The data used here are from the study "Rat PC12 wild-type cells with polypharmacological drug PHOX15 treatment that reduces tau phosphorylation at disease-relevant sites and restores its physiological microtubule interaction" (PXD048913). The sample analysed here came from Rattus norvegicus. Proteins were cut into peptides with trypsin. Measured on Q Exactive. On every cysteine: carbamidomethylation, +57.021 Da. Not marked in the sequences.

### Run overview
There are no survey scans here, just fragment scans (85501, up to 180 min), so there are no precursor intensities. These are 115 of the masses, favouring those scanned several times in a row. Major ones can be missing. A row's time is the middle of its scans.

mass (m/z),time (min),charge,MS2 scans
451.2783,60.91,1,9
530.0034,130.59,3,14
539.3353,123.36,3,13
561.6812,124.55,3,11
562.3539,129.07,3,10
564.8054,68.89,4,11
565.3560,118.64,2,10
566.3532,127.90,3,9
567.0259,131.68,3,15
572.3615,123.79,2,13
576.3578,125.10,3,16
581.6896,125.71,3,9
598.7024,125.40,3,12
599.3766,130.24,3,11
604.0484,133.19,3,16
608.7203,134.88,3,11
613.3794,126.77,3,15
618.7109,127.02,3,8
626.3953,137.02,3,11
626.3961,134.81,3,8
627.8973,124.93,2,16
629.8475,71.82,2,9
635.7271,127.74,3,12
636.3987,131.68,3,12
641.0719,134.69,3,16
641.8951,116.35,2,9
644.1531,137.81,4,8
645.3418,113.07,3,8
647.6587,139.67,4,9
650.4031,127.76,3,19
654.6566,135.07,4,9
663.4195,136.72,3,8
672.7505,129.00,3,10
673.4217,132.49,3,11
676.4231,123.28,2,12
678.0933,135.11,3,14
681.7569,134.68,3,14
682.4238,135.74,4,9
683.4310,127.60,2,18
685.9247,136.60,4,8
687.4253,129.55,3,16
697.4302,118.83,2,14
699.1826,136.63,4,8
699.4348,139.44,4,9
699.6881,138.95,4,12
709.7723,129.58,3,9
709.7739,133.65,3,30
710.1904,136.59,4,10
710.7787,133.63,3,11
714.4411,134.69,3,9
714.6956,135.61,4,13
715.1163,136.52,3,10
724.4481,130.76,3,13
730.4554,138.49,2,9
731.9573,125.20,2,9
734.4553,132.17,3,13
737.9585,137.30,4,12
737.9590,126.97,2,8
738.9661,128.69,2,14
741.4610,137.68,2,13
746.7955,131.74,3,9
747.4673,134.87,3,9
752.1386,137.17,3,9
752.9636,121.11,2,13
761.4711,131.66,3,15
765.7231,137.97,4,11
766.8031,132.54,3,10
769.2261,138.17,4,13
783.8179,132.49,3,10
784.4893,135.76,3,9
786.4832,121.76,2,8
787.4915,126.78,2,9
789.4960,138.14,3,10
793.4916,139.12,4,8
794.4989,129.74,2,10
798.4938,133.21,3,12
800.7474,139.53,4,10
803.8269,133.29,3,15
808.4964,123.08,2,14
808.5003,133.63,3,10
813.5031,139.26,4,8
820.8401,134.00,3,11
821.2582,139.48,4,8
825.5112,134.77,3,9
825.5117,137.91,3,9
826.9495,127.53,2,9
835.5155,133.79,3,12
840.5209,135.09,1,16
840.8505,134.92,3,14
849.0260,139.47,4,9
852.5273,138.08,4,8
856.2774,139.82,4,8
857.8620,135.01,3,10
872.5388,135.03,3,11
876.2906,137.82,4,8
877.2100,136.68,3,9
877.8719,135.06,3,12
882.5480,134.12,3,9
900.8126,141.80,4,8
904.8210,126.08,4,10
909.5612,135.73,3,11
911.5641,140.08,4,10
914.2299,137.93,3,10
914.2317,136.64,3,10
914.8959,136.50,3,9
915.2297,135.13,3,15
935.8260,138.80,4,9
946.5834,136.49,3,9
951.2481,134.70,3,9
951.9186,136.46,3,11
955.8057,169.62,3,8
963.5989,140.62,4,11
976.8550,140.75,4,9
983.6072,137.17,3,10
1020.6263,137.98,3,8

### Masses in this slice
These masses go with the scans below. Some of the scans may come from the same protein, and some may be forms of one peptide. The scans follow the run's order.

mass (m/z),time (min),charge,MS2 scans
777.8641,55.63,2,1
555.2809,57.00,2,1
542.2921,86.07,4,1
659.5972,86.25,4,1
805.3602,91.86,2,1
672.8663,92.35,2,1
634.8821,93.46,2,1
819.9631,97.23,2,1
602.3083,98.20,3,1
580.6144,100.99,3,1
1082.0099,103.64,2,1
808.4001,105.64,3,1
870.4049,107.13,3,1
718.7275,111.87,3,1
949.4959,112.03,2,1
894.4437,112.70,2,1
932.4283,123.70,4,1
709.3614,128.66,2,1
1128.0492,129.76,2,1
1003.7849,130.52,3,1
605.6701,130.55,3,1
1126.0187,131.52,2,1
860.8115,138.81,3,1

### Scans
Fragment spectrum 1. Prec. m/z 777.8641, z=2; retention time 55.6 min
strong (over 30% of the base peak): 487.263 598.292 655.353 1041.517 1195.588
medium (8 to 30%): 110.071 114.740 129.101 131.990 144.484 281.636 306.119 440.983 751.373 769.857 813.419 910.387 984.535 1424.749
Candidate sequences:
1. QGSSPGPMSAPAPGSAR - 0.90
Protein: E3 ubiquitin-protein ligase TRIM47 (Trim47, A6HKU0)
Peak annotations: y7 (655.35) | y13 (1195.59) | y13++ (598.29) | y11 (1041.52) | y5 (487.26) | y9 (813.42)

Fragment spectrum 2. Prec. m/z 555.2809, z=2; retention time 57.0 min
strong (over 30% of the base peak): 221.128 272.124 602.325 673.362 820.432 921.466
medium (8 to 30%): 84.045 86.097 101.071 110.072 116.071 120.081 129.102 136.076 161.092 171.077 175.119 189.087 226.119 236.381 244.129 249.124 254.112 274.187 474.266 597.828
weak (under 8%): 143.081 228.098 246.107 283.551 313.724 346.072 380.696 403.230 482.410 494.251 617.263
Candidate sequences:
1. STTFAQAEVR - 0.99
Protein: Leucine-rich PPR motif-containing protein, mitochondrial (Lrpprc, Q5SGE0)
Peak annotations: y6 (673.36) | y7 (820.43) | y5 (602.33) | int(TF-CO) (221.13) | b3-H2O (272.12) | imm(F) (120.08) | y4 (474.27) | y2 (274.19) | y1 (175.12) | a2 (161.09) | imm(E-H2O) (84.05) | int(TF) (249.12) | b2 (189.09) | b2-H2O (171.08) | imm(Q) (101.07) | y3 (403.23)

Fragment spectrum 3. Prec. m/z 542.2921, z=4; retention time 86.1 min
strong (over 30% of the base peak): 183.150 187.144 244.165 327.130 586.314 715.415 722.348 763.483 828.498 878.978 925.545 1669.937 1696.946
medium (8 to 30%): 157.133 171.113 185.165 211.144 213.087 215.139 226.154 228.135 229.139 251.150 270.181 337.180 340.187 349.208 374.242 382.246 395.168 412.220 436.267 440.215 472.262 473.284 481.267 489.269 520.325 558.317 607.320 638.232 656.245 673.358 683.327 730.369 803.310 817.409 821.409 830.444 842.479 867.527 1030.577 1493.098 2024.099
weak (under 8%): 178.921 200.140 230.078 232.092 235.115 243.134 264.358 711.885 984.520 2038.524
Candidate sequences:
1. AVVLHPLHYTFASGSPDNIK - 0.90
Protein: Pleiotropic regulator 1 (Plrg1, Q9WUC8)
Peak annotations: y5 (586.31) | int(PDN) (327.13) | y7 (730.37) | b3 (270.18) | b2 (171.11) | b9 (1030.58) | b8 (867.53) | y4 (489.27) | y8 (817.41) | b5 (520.33) | b16-H2O++ (830.44) | int(PDNI) (440.22) | y6++ (337.18) | y6 (673.36) | y3 (374.24) | int(SGS) (232.09)
Another precursor seems to contribute: HDAATCFVDAGNAFK, 3+, precursor 541.91. Ions: b4 (395.17) | y6 (607.32) | b6 (656.25) | y7 (722.35) | b7 (803.31)

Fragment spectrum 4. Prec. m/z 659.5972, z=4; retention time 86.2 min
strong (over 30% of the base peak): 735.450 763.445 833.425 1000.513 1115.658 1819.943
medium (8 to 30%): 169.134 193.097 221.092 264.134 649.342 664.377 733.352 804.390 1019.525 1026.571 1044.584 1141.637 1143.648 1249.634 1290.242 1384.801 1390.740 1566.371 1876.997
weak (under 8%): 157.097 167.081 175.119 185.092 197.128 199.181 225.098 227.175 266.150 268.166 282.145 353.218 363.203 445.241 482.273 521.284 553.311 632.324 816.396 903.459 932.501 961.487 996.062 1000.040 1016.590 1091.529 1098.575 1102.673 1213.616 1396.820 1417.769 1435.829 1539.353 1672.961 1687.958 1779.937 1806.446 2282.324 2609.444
Candidate sequences:
1. SHGQVQCVAFHPTRPFLLVASQR - 0.60
Protein: Ribosome biogenesis protein BOP1 (Bop1, Q562C2), if the peptide is right
Peak annotations: y12 (1384.80) | y1 (175.12) | b2 (225.10) | y17++ (1000.04)
Another precursor seems to contribute: VPERAPLPPSVPSQFQAR, 3+, precursor 659.36. Ions: b2 (197.13) | b4 (482.27) | y4 (521.28) | b5 (553.31) | y5 (649.34) | b7 (763.45) | y7 (833.43) | y8 (932.50) | y9 (1019.53) | b10 (1044.58) | b11 (1143.65) | y17 (1877.00)

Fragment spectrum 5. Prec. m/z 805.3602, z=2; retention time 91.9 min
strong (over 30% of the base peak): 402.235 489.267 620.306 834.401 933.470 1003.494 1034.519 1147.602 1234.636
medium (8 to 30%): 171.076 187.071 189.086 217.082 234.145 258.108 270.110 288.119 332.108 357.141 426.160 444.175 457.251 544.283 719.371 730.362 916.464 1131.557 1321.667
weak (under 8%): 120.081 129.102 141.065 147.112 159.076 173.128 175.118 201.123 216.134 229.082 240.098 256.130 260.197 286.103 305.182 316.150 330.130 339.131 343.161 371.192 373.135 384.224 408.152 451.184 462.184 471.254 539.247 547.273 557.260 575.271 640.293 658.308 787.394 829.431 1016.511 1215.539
Candidate sequences:
1. SEDFQSSVWSGPAGR - 0.90
Protein: Elongation factor-like GTPase 1 (Efl1, A6JCK4)
Peak annotations: y10 (1003.49) | y7 (730.36) | b3 (332.11) | y9 (916.46) | y6 (544.28) | b2 (217.08) | y11 (1131.56) | a2 (189.09) | y5 (457.25) | imm(F) (120.08) | y8 (829.43) | y1 (175.12)
Another precursor seems to contribute: ADTSSLTVDVMSPASK, 2+, precursor 804.89. Ions: y1 (147.11) | b2 (187.07) | y2 (234.15) | b3 (288.12) | y3 (305.18) | y4 (402.24) | b5 (462.18) | y5 (489.27) | y6 (620.31) | y7 (719.37) | y8 (834.40) | y9 (933.47) | y10 (1034.52) | y11 (1147.60) | y12 (1234.64) | y13 (1321.67)

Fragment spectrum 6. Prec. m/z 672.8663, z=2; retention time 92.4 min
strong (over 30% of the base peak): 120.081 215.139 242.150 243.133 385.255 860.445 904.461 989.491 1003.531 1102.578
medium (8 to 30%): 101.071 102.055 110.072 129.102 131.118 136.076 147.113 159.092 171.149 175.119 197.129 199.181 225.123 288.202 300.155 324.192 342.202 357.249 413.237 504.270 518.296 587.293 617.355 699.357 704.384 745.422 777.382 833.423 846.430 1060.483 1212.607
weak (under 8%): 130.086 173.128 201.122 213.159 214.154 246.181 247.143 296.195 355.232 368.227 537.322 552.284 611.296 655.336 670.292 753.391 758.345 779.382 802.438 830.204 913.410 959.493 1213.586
Candidate sequences:
1. ELVVAETVEEVK - 0.99
Protein: Large ribosomal subunit protein mL50 (ENSRNOG00000068816, A0A8I6AF38)
Peak annotations: b2 (243.13) | y8 (904.46) | a2 (215.14) | y9 (1003.53) | b2-H2O (225.12) | b3 (342.20) | y1-H2O (129.10) | y7 (833.42) | y1 (147.11) | y6 (704.38) | b3-H2O (324.19) | y4 (504.27) | int(VAE) (300.16) | a1 (102.06) | y1-NH3 (130.09) | int(TV) (201.12) | y2 (246.18) | int(TV-CO) (173.13) | int(LV) (213.16)
Another precursor seems to contribute: LQLEDQVTELR, 2+, precursor 672.36. Ions: y1 (175.12) | b2 (242.15) | y2 (288.20) | b3 (355.23) | y4 (518.30) | y6 (745.42) | y7 (860.45) | y8 (989.49) | y9 (1102.58)

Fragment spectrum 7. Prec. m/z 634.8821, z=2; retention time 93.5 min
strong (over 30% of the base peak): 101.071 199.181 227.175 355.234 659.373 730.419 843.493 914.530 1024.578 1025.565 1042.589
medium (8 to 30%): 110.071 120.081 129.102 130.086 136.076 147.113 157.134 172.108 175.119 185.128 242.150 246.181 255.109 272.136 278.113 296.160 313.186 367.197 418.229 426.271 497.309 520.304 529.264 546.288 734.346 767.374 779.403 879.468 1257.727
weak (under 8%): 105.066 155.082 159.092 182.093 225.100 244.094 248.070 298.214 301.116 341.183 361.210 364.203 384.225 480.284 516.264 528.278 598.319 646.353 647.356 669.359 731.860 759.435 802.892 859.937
Candidate sequences:
1. LIQALALQGDVK - 0.99
Protein: Leucine-rich PPR motif-containing protein, mitochondrial (Lrpprc, Q5SGE0)
Peak annotations: a2 (199.18) | y9 (914.53) | imm(Q) (101.07) | y8 (843.49) | y10-H2O (1024.58) | y6 (659.37) | y10 (1042.59) | b3 (355.23) | b2 (227.18) | y10-NH3 (1025.57) | y2 (246.18) | b4 (426.27) | y4 (418.23) | y5 (546.29) | int(IQA) (313.19) | int(IQ) (242.15) | y1 (147.11) | y1-H2O (129.10) | int(AL) (185.13) | y5-NH3 (529.26) | int(AL-CO) (157.13) | y1-NH3 (130.09) | int(LAL) (298.21) | int(QALA) (384.23) | y3 (361.21) | int(QGD) (301.12) | y5-H2O (528.28)

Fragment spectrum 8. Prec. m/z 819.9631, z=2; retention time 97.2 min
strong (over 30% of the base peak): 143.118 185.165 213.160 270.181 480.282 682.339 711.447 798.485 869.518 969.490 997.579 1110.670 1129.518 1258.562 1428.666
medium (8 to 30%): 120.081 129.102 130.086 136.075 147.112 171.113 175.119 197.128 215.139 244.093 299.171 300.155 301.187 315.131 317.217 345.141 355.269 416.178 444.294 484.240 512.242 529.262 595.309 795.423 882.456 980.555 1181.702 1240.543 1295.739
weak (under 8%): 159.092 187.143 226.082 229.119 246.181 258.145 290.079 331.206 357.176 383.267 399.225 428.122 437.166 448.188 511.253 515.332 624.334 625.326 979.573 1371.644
Candidate sequences:
1. LTENALQASPVALGVR - 0.99
Protein: Activator of HSP90 ATPase homolog 2 (Ahsa2, A0A8I6ACS3)
Peak annotations: y10 (997.58) | y9 (869.52) | y8 (798.49) | y11 (1110.67) | y7 (711.45) | b5 (529.26) | y12 (1181.70) | int(TENA) (416.18) | y1 (175.12) | b5-NH3 (512.24) | y10-NH3 (980.56) | int(ENA) (315.13) | int(NAL) (299.17) | b2 (215.14) | int(TEN) (345.14) | y13 (1295.74) | y4 (444.29) | b2-H2O (197.13) | y3 (331.21) | y5 (515.33) | b6-NH3 (625.33) | b5-H2O (511.25) | b6-H2O (624.33) | a2 (187.14) | y10-H2O (979.57)
Another precursor seems to contribute: VIGIECSSISDYAVK, 2+, precursor 820.91. Ions: y1 (147.11) | b2 (213.16) | y2 (246.18) | b3 (270.18) | y3 (317.22) | b4 (383.27) | y4 (480.28) | y5 (595.31) | y6 (682.34) | y7 (795.42) | y8 (882.46) | y9 (969.49) | y10 (1129.52) | y11 (1258.56) | y12 (1371.64) | y13 (1428.67)

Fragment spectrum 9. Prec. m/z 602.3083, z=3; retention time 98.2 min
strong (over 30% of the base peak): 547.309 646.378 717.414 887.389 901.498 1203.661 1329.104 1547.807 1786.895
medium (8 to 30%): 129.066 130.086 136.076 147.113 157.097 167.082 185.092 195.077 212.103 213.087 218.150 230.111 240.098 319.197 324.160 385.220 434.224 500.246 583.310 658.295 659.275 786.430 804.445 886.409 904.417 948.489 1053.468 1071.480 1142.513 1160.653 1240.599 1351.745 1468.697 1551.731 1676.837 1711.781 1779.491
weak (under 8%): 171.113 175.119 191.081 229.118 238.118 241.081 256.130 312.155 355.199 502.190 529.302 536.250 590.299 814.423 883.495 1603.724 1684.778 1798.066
Candidate sequences:
1. QEFDRLDPSAVLDTAK - 0.99
Protein: Leucine-rich PPR motif-containing protein, mitochondrial (Lrpprc, Q5SGE0)
Peak annotations: b7-NH3 (887.39) | y9 (901.50) | y5 (547.31) | y6 (646.38) | y14 (1547.81) | y7 (717.41) | y8 (804.45) | y1 (147.11) | y3 (319.20) | y4 (434.22) | b11-H2O (1240.60) | b13-H2O (1468.70) | b9-NH3 (1071.48) | b5-NH3 (659.28) | b10-NH3 (1142.51) | int(DRLD) (500.25) | y15 (1676.84) | y2 (218.15) | int(DP) (213.09) | y1-NH3 (130.09) | b7 (904.42) | int(PS-H2O) (167.08) | int(PS) (185.09) | int(DRL) (385.22) | int(PS-CO) (157.10) | a2 (230.11) | b2-H2O (240.10) | int(PSAVLD) (583.31) | b7-H2O (886.41) | b5-H2O (658.30) | y8-H2O (786.43) | int(LD) (229.12) | b2-NH3 (241.08) | y5-H2O (529.30) | int(PSAV) (355.20) | y9-H2O (883.50) | int(PSA-H2O) (238.12) | int(AV) (171.11) | b4-H2O (502.19) | int(PSA) (256.13)

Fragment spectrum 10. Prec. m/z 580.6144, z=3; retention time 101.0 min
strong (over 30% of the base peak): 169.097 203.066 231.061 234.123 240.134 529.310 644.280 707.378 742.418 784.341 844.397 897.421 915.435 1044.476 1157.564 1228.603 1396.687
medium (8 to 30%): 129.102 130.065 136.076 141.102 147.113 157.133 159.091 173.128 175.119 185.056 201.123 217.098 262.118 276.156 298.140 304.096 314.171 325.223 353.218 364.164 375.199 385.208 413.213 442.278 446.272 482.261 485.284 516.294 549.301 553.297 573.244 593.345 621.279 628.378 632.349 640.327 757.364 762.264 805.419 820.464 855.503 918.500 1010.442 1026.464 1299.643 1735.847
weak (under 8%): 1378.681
Candidate sequences:
1. DDLPAALEASIACHEK - 0.99
Protein: Leucine-rich PPR motif-containing protein, mitochondrial (Lrpprc, Q5SGE0)
Peak annotations: y13 (1396.69) | int(PAA) (240.13) | y9 (1044.48) | b2 (231.06) | y8 (915.44) | y5 (644.28) | int(PA) (169.10) | y7 (844.40) | y11 (1228.60) | y10 (1157.56) | a2 (203.07) | y8-H2O (897.42) | int(PA-CO) (141.10) | y4 (573.24) | int(LPAA) (353.22) | int(PAALE) (482.26) | y12 (1299.64) | y3 (413.21) | y6 (757.36) | int(SI-CO) (173.13) | y1-H2O (129.10) | y1 (147.11) | int(ALE) (314.17) | y2 (276.16) | int(PAALEA) (553.30) | int(AALE) (385.21) | int(SI) (201.12) | y9-H2O (1026.46) | y13-H2O (1378.68)
Another precursor seems to contribute: KHPEVDVLINFASLR, 3+, precursor 579.99. Ions: y1 (175.12) | y4 (446.27) | y6 (707.38) | b7 (805.42) | y7 (820.46) | b8 (918.50)

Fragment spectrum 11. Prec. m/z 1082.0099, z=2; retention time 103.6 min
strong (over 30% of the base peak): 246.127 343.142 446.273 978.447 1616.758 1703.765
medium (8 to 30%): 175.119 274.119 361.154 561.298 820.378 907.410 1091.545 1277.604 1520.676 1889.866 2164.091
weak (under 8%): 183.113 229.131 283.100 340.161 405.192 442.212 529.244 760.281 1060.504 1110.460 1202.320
Candidate sequences:
1. CLSVSPGGQWLASGSDDGTLR - 0.99
Protein: Ribosome biogenesis protein BOP1 (Bop1, Q562C2)
Peak annotations: y16 (1616.76) | y17 (1703.77) | a2 (246.13) | y10 (978.45) | y4 (446.27) | b3-H2O (343.14) | y12 (1277.60) | b3 (361.15) | y11 (1091.55) | b2 (274.12) | y5 (561.30) | y9 (907.41) | y8 (820.38) | y19 (1889.87) | y1 (175.12) | int(PGGQ) (340.16) | b4-H2O (442.21) | b5-H2O (529.24)

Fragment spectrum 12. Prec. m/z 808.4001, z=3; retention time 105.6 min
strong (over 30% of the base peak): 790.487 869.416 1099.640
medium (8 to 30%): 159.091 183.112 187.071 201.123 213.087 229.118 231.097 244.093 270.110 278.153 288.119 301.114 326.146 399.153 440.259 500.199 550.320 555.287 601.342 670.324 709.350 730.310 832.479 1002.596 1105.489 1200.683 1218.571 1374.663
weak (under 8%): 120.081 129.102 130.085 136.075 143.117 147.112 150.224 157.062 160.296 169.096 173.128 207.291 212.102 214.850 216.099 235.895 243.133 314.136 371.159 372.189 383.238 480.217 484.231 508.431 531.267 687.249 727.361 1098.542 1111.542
Candidate sequences:
1. EVLGSSLPNNWQDISLDDGHVK - 0.90
Protein: Large ribosomal subunit protein mL50 (ENSRNOG00000068816, A0A8I6AF38)
Peak annotations: y15++ (869.42) | a2 (201.12) | b2 (229.12) | imm(W) (159.09) | y6 (670.32) | y4 (440.26) | y5++ (278.15) | y5 (555.29) | int(PNN) (326.15) | y1 (147.11) | y10 (1098.54) | y1-H2O (129.10) | y3 (383.24) | y1-NH3 (130.09)
Another precursor seems to contribute: NEGVIEFVSYSDMK, 2+, precursor 809.37. Ions: b2 (244.09) | b3 (301.11) | y6 (730.31) | y9 (1105.49) | y10 (1218.57) | y12 (1374.66)

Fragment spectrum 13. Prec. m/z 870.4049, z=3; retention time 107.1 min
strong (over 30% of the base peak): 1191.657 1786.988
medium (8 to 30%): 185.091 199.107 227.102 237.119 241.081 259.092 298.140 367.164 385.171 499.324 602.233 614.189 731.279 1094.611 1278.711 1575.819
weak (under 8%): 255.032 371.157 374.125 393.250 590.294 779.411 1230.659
Candidate sequences:
1. EEEEDVSSEPEASPSADTTILFVK - 0.90
Protein: Translocon-associated protein subunit alpha (Ssr1, Q7TPJ0)
Peak annotations: y11 (1191.66) | int(EP) (227.10) | y10 (1094.61) | b2 (259.09) | y12 (1278.71) | y15 (1575.82) | int(PEAS) (385.17) | b2-H2O (241.08) | b6 (731.28) | b5-H2O (614.19) | int(EP-CO) (199.11) | int(PEA) (298.14) | int(SP) (185.09) | y3 (393.25) | y15-H2O++ (779.41) | int(PSAD) (371.16)

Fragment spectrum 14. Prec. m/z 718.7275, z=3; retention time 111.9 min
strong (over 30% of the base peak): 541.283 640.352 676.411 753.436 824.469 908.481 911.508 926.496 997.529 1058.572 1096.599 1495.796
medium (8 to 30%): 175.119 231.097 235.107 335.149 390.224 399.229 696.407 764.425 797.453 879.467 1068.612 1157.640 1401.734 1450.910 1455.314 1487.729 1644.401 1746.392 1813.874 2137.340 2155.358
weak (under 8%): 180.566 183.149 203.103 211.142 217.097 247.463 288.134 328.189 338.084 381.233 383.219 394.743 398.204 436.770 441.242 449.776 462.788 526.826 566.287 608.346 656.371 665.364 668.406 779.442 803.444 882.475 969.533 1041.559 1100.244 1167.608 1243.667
Candidate sequences:
1. TRDLPITEAVFSALVTGHAR - 0.99
Protein: Leucine-rich PPR motif-containing protein, mitochondrial (Lrpprc, Q5SGE0)
Peak annotations: y10 (1058.57) | y9 (911.51) | b9 (997.53) | b8 (926.50) | y5 (541.28) | y6 (640.35) | b10 (1096.60) | y7 (753.44) | b8-H2O (908.48) | y8 (824.47) | b6 (696.41) | y11 (1157.64) | y1 (175.12) | b13 (1401.73) | int(TE) (231.10) | b7++ (399.23) | b7-H2O++ (390.22) | int(FS) (235.11) | b7 (797.45) | a9 (969.53) | a6 (668.41) | b7-H2O (779.44) | b11 (1243.67) | int(LP) (211.14) | int(LP-CO) (183.15) | y3 (383.22) | int(FS-H2O) (217.10) | b5-NH3 (566.29) | int(TE-CO) (203.10)

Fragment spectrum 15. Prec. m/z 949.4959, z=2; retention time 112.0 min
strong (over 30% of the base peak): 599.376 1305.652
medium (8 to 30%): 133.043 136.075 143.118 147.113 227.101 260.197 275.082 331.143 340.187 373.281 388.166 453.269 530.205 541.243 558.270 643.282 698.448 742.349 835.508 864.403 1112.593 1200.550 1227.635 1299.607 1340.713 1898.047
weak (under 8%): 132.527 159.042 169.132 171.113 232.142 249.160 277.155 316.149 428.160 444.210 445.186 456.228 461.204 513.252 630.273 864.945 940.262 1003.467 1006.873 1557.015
Candidate sequences:
1. GICNLLDNYHVPELIK - 0.99
Protein: Leucine-rich PPR motif-containing protein, mitochondrial (Lrpprc, Q5SGE0)
Peak annotations: y5 (599.38) | y11 (1340.71) | b11 (1299.61) | imm(C(cam)) (133.04) | y10 (1227.64) | int(CN) (275.08) | y1 (147.11) | imm(Y) (136.08) | b10 (1200.55) | b3 (331.14) | int(PEL) (340.19) | a2 (143.12) | y2 (260.20) | int(ICN) (388.17) | y7 (835.51) | y6 (698.45) | b5-NH3 (541.24) | y3 (373.28) | b5 (558.27) | int(PELI) (453.27) | int(PE) (227.10) | b4 (445.19) | b4-NH3 (428.16) | b2 (171.11)

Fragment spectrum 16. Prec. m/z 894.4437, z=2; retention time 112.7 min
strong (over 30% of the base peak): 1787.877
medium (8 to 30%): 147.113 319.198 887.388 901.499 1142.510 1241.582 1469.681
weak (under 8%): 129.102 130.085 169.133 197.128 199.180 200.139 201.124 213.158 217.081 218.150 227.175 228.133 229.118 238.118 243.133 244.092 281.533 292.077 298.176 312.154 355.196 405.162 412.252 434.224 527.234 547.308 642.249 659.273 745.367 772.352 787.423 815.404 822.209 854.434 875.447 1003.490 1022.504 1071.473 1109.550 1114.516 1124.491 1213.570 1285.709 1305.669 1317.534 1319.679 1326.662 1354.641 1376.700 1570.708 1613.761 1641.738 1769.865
Compared with scan 9, the neutral mass is about 17.03 Da lighter. Recurring here: scan 9's y1, y2, y3, y4, y5 and y9. Moved by the same mass: scan 9's b7 to 887.39.
Candidate sequences:
1. [Gln->pyro-Glu]-QEFDRLDPSAVLDTAK - 0.99
Protein: Leucine-rich PPR motif-containing protein, mitochondrial (Lrpprc, Q5SGE0)
Peak annotations: precursor (1787.88) | b7 (887.39) | y9 (901.50) | b10 (1142.51) | b11 (1241.58) | b13 (1469.68) | y3 (319.20) | y1 (147.11) | y1-H2O (129.10) | y2 (218.15) | y12 (1285.71) | b10-H2O (1124.49) | y4 (434.22) | y1-NH3 (130.09) | y8-NH3 (787.42) | y5 (547.31) | b5 (659.27) | int(VL) (213.16) | b9-H2O++ (527.23) | int(LD) (229.12) | y2-H2O (200.14) | int(DT) (217.08) | b6 (772.35) | int(PSAV) (355.20) | a10 (1114.52) | y2-NH3 (201.12) | b5-NH3 (642.25) | b9 (1071.47)

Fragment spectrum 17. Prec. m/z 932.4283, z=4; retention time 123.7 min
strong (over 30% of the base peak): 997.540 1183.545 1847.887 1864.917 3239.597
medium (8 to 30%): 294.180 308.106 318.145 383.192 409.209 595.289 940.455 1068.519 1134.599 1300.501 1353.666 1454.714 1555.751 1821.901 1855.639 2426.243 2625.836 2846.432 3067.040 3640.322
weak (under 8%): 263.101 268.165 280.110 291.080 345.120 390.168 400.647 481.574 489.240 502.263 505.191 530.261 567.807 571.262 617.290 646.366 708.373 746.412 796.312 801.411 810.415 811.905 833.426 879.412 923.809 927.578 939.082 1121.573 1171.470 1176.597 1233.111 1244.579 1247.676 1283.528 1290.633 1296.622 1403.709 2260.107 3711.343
Candidate sequences:
1. GQFGDSGFDPYEPAVDFFSGDIMIHPVTNRPADK - 0.60
Protein: Ribosome biogenesis protein BOP1 (Bop1, Q562C2), if the peptide is right
Peak annotations: y9 (997.54) | b12 (1300.50) | y10 (1134.60) | y20-NH3++ (1121.57) | b8 (796.31) | b11 (1171.47) | y11 (1247.68) | y13++ (746.41) | y10++ (567.81) | y7 (801.41)
Another precursor seems to contribute: FCTTGIDGAMTIWDFK, 2+, precursor 931.93. Ions: y2 (294.18) | b2 (308.11) | y3 (409.21) | y4 (595.29) | y5 (708.37) | y7 (940.46) | y9 (1068.52) | y10 (1183.55) | y11 (1296.62) | y14 (1555.75)

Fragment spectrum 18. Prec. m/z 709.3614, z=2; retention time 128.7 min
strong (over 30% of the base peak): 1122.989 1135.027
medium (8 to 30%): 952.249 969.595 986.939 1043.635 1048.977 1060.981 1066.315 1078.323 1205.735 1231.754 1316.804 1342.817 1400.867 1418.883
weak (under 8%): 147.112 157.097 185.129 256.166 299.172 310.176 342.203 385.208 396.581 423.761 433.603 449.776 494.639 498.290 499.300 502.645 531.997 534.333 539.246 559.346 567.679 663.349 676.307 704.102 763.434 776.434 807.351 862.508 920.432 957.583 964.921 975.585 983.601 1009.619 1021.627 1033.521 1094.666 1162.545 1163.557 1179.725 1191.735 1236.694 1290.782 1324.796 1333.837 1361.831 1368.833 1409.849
Candidate sequences:
1. [Carbamyl]-LVELLMHNDYK - 0.40
Protein: Importin subunit alpha (Kpna6, Q3KR98) (or a close relative), if the peptide is right
Peak annotations: b1 (157.10) | b3 (385.21) | y7 (920.43) | y6 (807.35) | y2 (310.18) | y5 (676.31) | b2 (256.17) | y8 (1033.52) | y1 (147.11) | b4 (498.29) | y4 (539.25) | y9 (1162.55)

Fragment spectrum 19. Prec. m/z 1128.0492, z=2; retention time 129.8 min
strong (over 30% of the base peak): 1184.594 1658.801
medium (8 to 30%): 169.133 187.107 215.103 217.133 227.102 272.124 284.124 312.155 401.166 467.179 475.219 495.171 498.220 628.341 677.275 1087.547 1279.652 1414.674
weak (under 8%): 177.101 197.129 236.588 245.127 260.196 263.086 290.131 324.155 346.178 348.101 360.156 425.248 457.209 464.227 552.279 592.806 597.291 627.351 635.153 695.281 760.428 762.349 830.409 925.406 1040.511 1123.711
Candidate sequences:
1. DVGEPVPFTEPPESFGFYIK - 0.99
Protein: Leucine-rich PPR motif-containing protein, mitochondrial (Lrpprc, Q5SGE0)
Peak annotations: y10 (1184.59) | y14 (1658.80) | a2 (187.11) | int(PV-CO) (169.13) | b2 (215.10) | int(GEP) (284.12) | b3 (272.12) | y12 (1414.67) | y9 (1087.55) | int(PF-CO) (217.13) | b4 (401.17) | int(PFTE) (475.22) | int(EP) (227.10) | b5 (498.22) | int(EPP) (324.16) | int(PV) (197.13) | b6 (597.29) | int(PFT) (346.18) | y2 (260.20) | int(PF) (245.13) | y10++ (592.81) | y5 (627.35)

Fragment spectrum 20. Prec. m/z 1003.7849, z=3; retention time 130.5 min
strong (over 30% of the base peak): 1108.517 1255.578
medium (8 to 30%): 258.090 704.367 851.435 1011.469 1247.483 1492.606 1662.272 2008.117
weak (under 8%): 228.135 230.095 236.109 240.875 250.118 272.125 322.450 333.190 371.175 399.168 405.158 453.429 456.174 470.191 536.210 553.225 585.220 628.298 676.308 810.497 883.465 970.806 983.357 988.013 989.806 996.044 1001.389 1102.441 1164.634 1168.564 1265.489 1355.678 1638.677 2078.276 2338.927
Candidate sequences:
1. EMGVDPDQETYINYVFPCFGSVQSAR - 0.90
Protein: Leucine-rich PPR motif-containing protein, mitochondrial (Lrpprc, Q5SGE0)
Peak annotations: y10 (1108.52) | y11 (1255.58) | y8 (851.44) | y7 (704.37) | y9 (1011.47) | int(PC) (258.09) | b13 (1492.61) | b11-H2O (1247.48) | int(PC-CO) (230.10) | b11 (1265.49) | b14-NH3 (1638.68) | b9 (1001.39) | b4-H2O (399.17) | int(FPC) (405.16) | int(IN) (228.14) | b10 (1102.44) | y3 (333.19) | y11++ (628.30) | int(GVD) (272.13) | int(DPDQ) (456.17)

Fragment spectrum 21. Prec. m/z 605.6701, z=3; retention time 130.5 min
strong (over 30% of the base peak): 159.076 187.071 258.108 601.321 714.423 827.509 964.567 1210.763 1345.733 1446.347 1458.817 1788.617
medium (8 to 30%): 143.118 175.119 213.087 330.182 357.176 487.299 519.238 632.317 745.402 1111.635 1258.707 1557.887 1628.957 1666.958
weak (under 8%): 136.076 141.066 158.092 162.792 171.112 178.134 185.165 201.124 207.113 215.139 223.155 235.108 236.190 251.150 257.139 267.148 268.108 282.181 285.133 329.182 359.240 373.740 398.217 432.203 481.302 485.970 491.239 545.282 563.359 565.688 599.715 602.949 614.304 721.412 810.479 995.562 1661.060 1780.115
Candidate sequences:
1. DAAVLSFFHILNGAALR - 0.99
Protein: Leucine-rich PPR motif-containing protein, mitochondrial (Lrpprc, Q5SGE0)
Peak annotations: b2 (187.07) | b3 (258.11) | y7 (714.42) | a2 (159.08) | y8 (827.51) | y13 (1458.82) | y9 (964.57) | y12 (1345.73) | y11 (1258.71) | y14 (1557.89) | y5 (487.30) | y10 (1111.64) | b4 (357.18) | int(AV-CO) (143.12) | int(SFFH) (519.24) | y1 (175.12) | int(AV) (171.11) | int(FH) (285.13) | int(HI-CO) (223.16) | int(HI) (251.15) | a4 (329.18) | int(SF-CO) (207.11) | int(FFH) (432.20) | int(FHI) (398.22) | int(LS) (201.12) | int(SF) (235.11) | y8-NH3 (810.48) | int(FH-CO) (257.14) | y1-NH3 (158.09) | int(FFHI) (545.28) | y3 (359.24)

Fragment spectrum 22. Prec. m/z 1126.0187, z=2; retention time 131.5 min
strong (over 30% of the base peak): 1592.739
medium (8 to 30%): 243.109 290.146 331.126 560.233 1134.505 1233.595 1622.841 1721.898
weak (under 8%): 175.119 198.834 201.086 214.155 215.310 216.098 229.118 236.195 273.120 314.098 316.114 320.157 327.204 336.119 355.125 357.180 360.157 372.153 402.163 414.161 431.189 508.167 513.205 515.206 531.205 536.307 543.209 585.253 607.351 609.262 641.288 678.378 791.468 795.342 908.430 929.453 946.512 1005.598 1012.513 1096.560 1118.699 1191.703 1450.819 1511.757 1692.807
Candidate sequences:
1. TSNQEVPFDVPELWFGDDR - 0.99
Protein: Leucine-rich PPR motif-containing protein, mitochondrial (Lrpprc, Q5SGE0)
Peak annotations: y13 (1592.74) | y10 (1233.60) | y2 (290.15) | b5 (560.23) | int(NQ) (243.11) | y1 (175.12) | b6-H2O (641.29) | y7 (908.43) | y5 (609.26) | int(NQE) (372.15) | y6 (795.34) | int(PFD) (360.16) | b4 (431.19) | b4-NH3 (414.16) | int(QEV) (357.18) | b5-NH3 (543.21) | y2-NH3 (273.12) | int(EV) (229.12)
Another precursor seems to contribute: SQDAEVGDGTTSVTLLAAEFLK, 2+, precursor 1126.57. Ions: b2 (216.10) | b3 (331.13) | b4 (402.16) | b5 (531.21) | y4 (536.31) | y6 (678.38) | y7 (791.47) | y9 (1005.60) | y11 (1191.70) | y14 (1450.82)

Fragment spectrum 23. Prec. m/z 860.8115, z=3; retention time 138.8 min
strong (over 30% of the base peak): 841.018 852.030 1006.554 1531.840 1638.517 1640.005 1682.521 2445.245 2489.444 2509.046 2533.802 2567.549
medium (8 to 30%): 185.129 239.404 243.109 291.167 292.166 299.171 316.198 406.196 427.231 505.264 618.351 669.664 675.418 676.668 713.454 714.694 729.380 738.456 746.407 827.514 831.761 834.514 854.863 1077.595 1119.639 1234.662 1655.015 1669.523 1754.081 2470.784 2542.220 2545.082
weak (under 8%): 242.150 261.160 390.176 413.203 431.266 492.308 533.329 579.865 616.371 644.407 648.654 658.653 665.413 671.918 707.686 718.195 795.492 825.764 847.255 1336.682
Candidate sequences:
1. LANQFALYKPVTDLFLQLVDSGK - 0.99
Protein: Leucine-rich PPR motif-containing protein, mitochondrial (Lrpprc, Q5SGE0)
Peak annotations: y14 (1531.84) | y9 (1006.55) | y7 (746.41) | y19++ (1077.60) | y5 (505.26) | y6 (618.35) | y4 (406.20) | b2 (185.13) | y3 (291.17) | y7-NH3 (729.38) | y11 (1234.66) | y10 (1119.64) | b3 (299.17) | b4 (427.23) | int(NQF) (390.18) | int(PVTD) (413.20)

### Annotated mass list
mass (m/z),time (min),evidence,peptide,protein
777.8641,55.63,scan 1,QGSSPGPMSAPAPGSAR,Trim47
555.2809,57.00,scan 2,STTFAQAEVR,Lrpprc
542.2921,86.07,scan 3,AVVLHPLHYTFASGSPDNIK,Plrg1
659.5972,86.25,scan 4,SHGQVQCVAFHPTRPFLLVASQR (uncertain),"Bop1, if the peptide is right"
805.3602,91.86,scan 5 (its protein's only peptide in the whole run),SEDFQSSVWSGPAGR,Efl1 (rests on one peptide)
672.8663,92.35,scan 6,ELVVAETVEEVK,Large ribosomal subunit protein mL50 (A0A8I6AF38)
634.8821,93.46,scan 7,LIQALALQGDVK,Lrpprc
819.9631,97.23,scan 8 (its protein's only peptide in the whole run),LTENALQASPVALGVR,Ahsa2 (rests on one peptide)
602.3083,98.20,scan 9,QEFDRLDPSAVLDTAK,Lrpprc
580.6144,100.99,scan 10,DDLPAALEASIACHEK,Lrpprc
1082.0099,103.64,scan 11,CLSVSPGGQWLASGSDDGTLR,Bop1
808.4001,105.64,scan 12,EVLGSSLPNNWQDISLDDGHVK,Large ribosomal subunit protein mL50 (A0A8I6AF38)
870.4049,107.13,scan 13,EEEEDVSSEPEASPSADTTILFVK,Ssr1
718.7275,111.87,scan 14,TRDLPITEAVFSALVTGHAR,Lrpprc
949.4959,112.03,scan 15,GICNLLDNYHVPELIK,Lrpprc
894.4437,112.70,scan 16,[Gln->pyro-Glu]-QEFDRLDPSAVLDTAK,Lrpprc
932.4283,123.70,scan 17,GQFGDSGFDPYEPAVDFFSGDIMIHPVTNRPADK (uncertain),"Bop1, if the peptide is right"
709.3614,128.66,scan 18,[Carbamyl]-LVELLMHNDYK (only a guess),"Kpna6 (or a close relative), if the peptide is right"
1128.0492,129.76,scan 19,DVGEPVPFTEPPESFGFYIK,Lrpprc
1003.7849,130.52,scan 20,EMGVDPDQETYINYVFPCFGSVQSAR,Lrpprc
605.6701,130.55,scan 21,DAAVLSFFHILNGAALR,Lrpprc
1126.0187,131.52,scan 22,TSNQEVPFDVPELWFGDDR,Lrpprc
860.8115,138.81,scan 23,LANQFALYKPVTDLFLQLVDSGK,Lrpprc

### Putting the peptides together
- Scans 2, 7, 9, 10, 14, 15, 16, 19, 20, 21, 22 and 23: 11 peptides of Leucine-rich PPR motif-containing protein, mitochondrial (Lrpprc, Q5SGE0). These scans cover residues 224-243, 466-491, 503-512, 624-639, 734-749, 782-798, 835-850, 1001-1019, 1144-1155, 1242-1264 and 1363-1382 of its 1392 residues.
- Scans 6 and 12: 2 peptides of Large ribosomal subunit protein mL50 (ENSRNOG00000068816, A0A8I6AF38). These scans cover residues 70-81 and 112-133 of its 194 residues.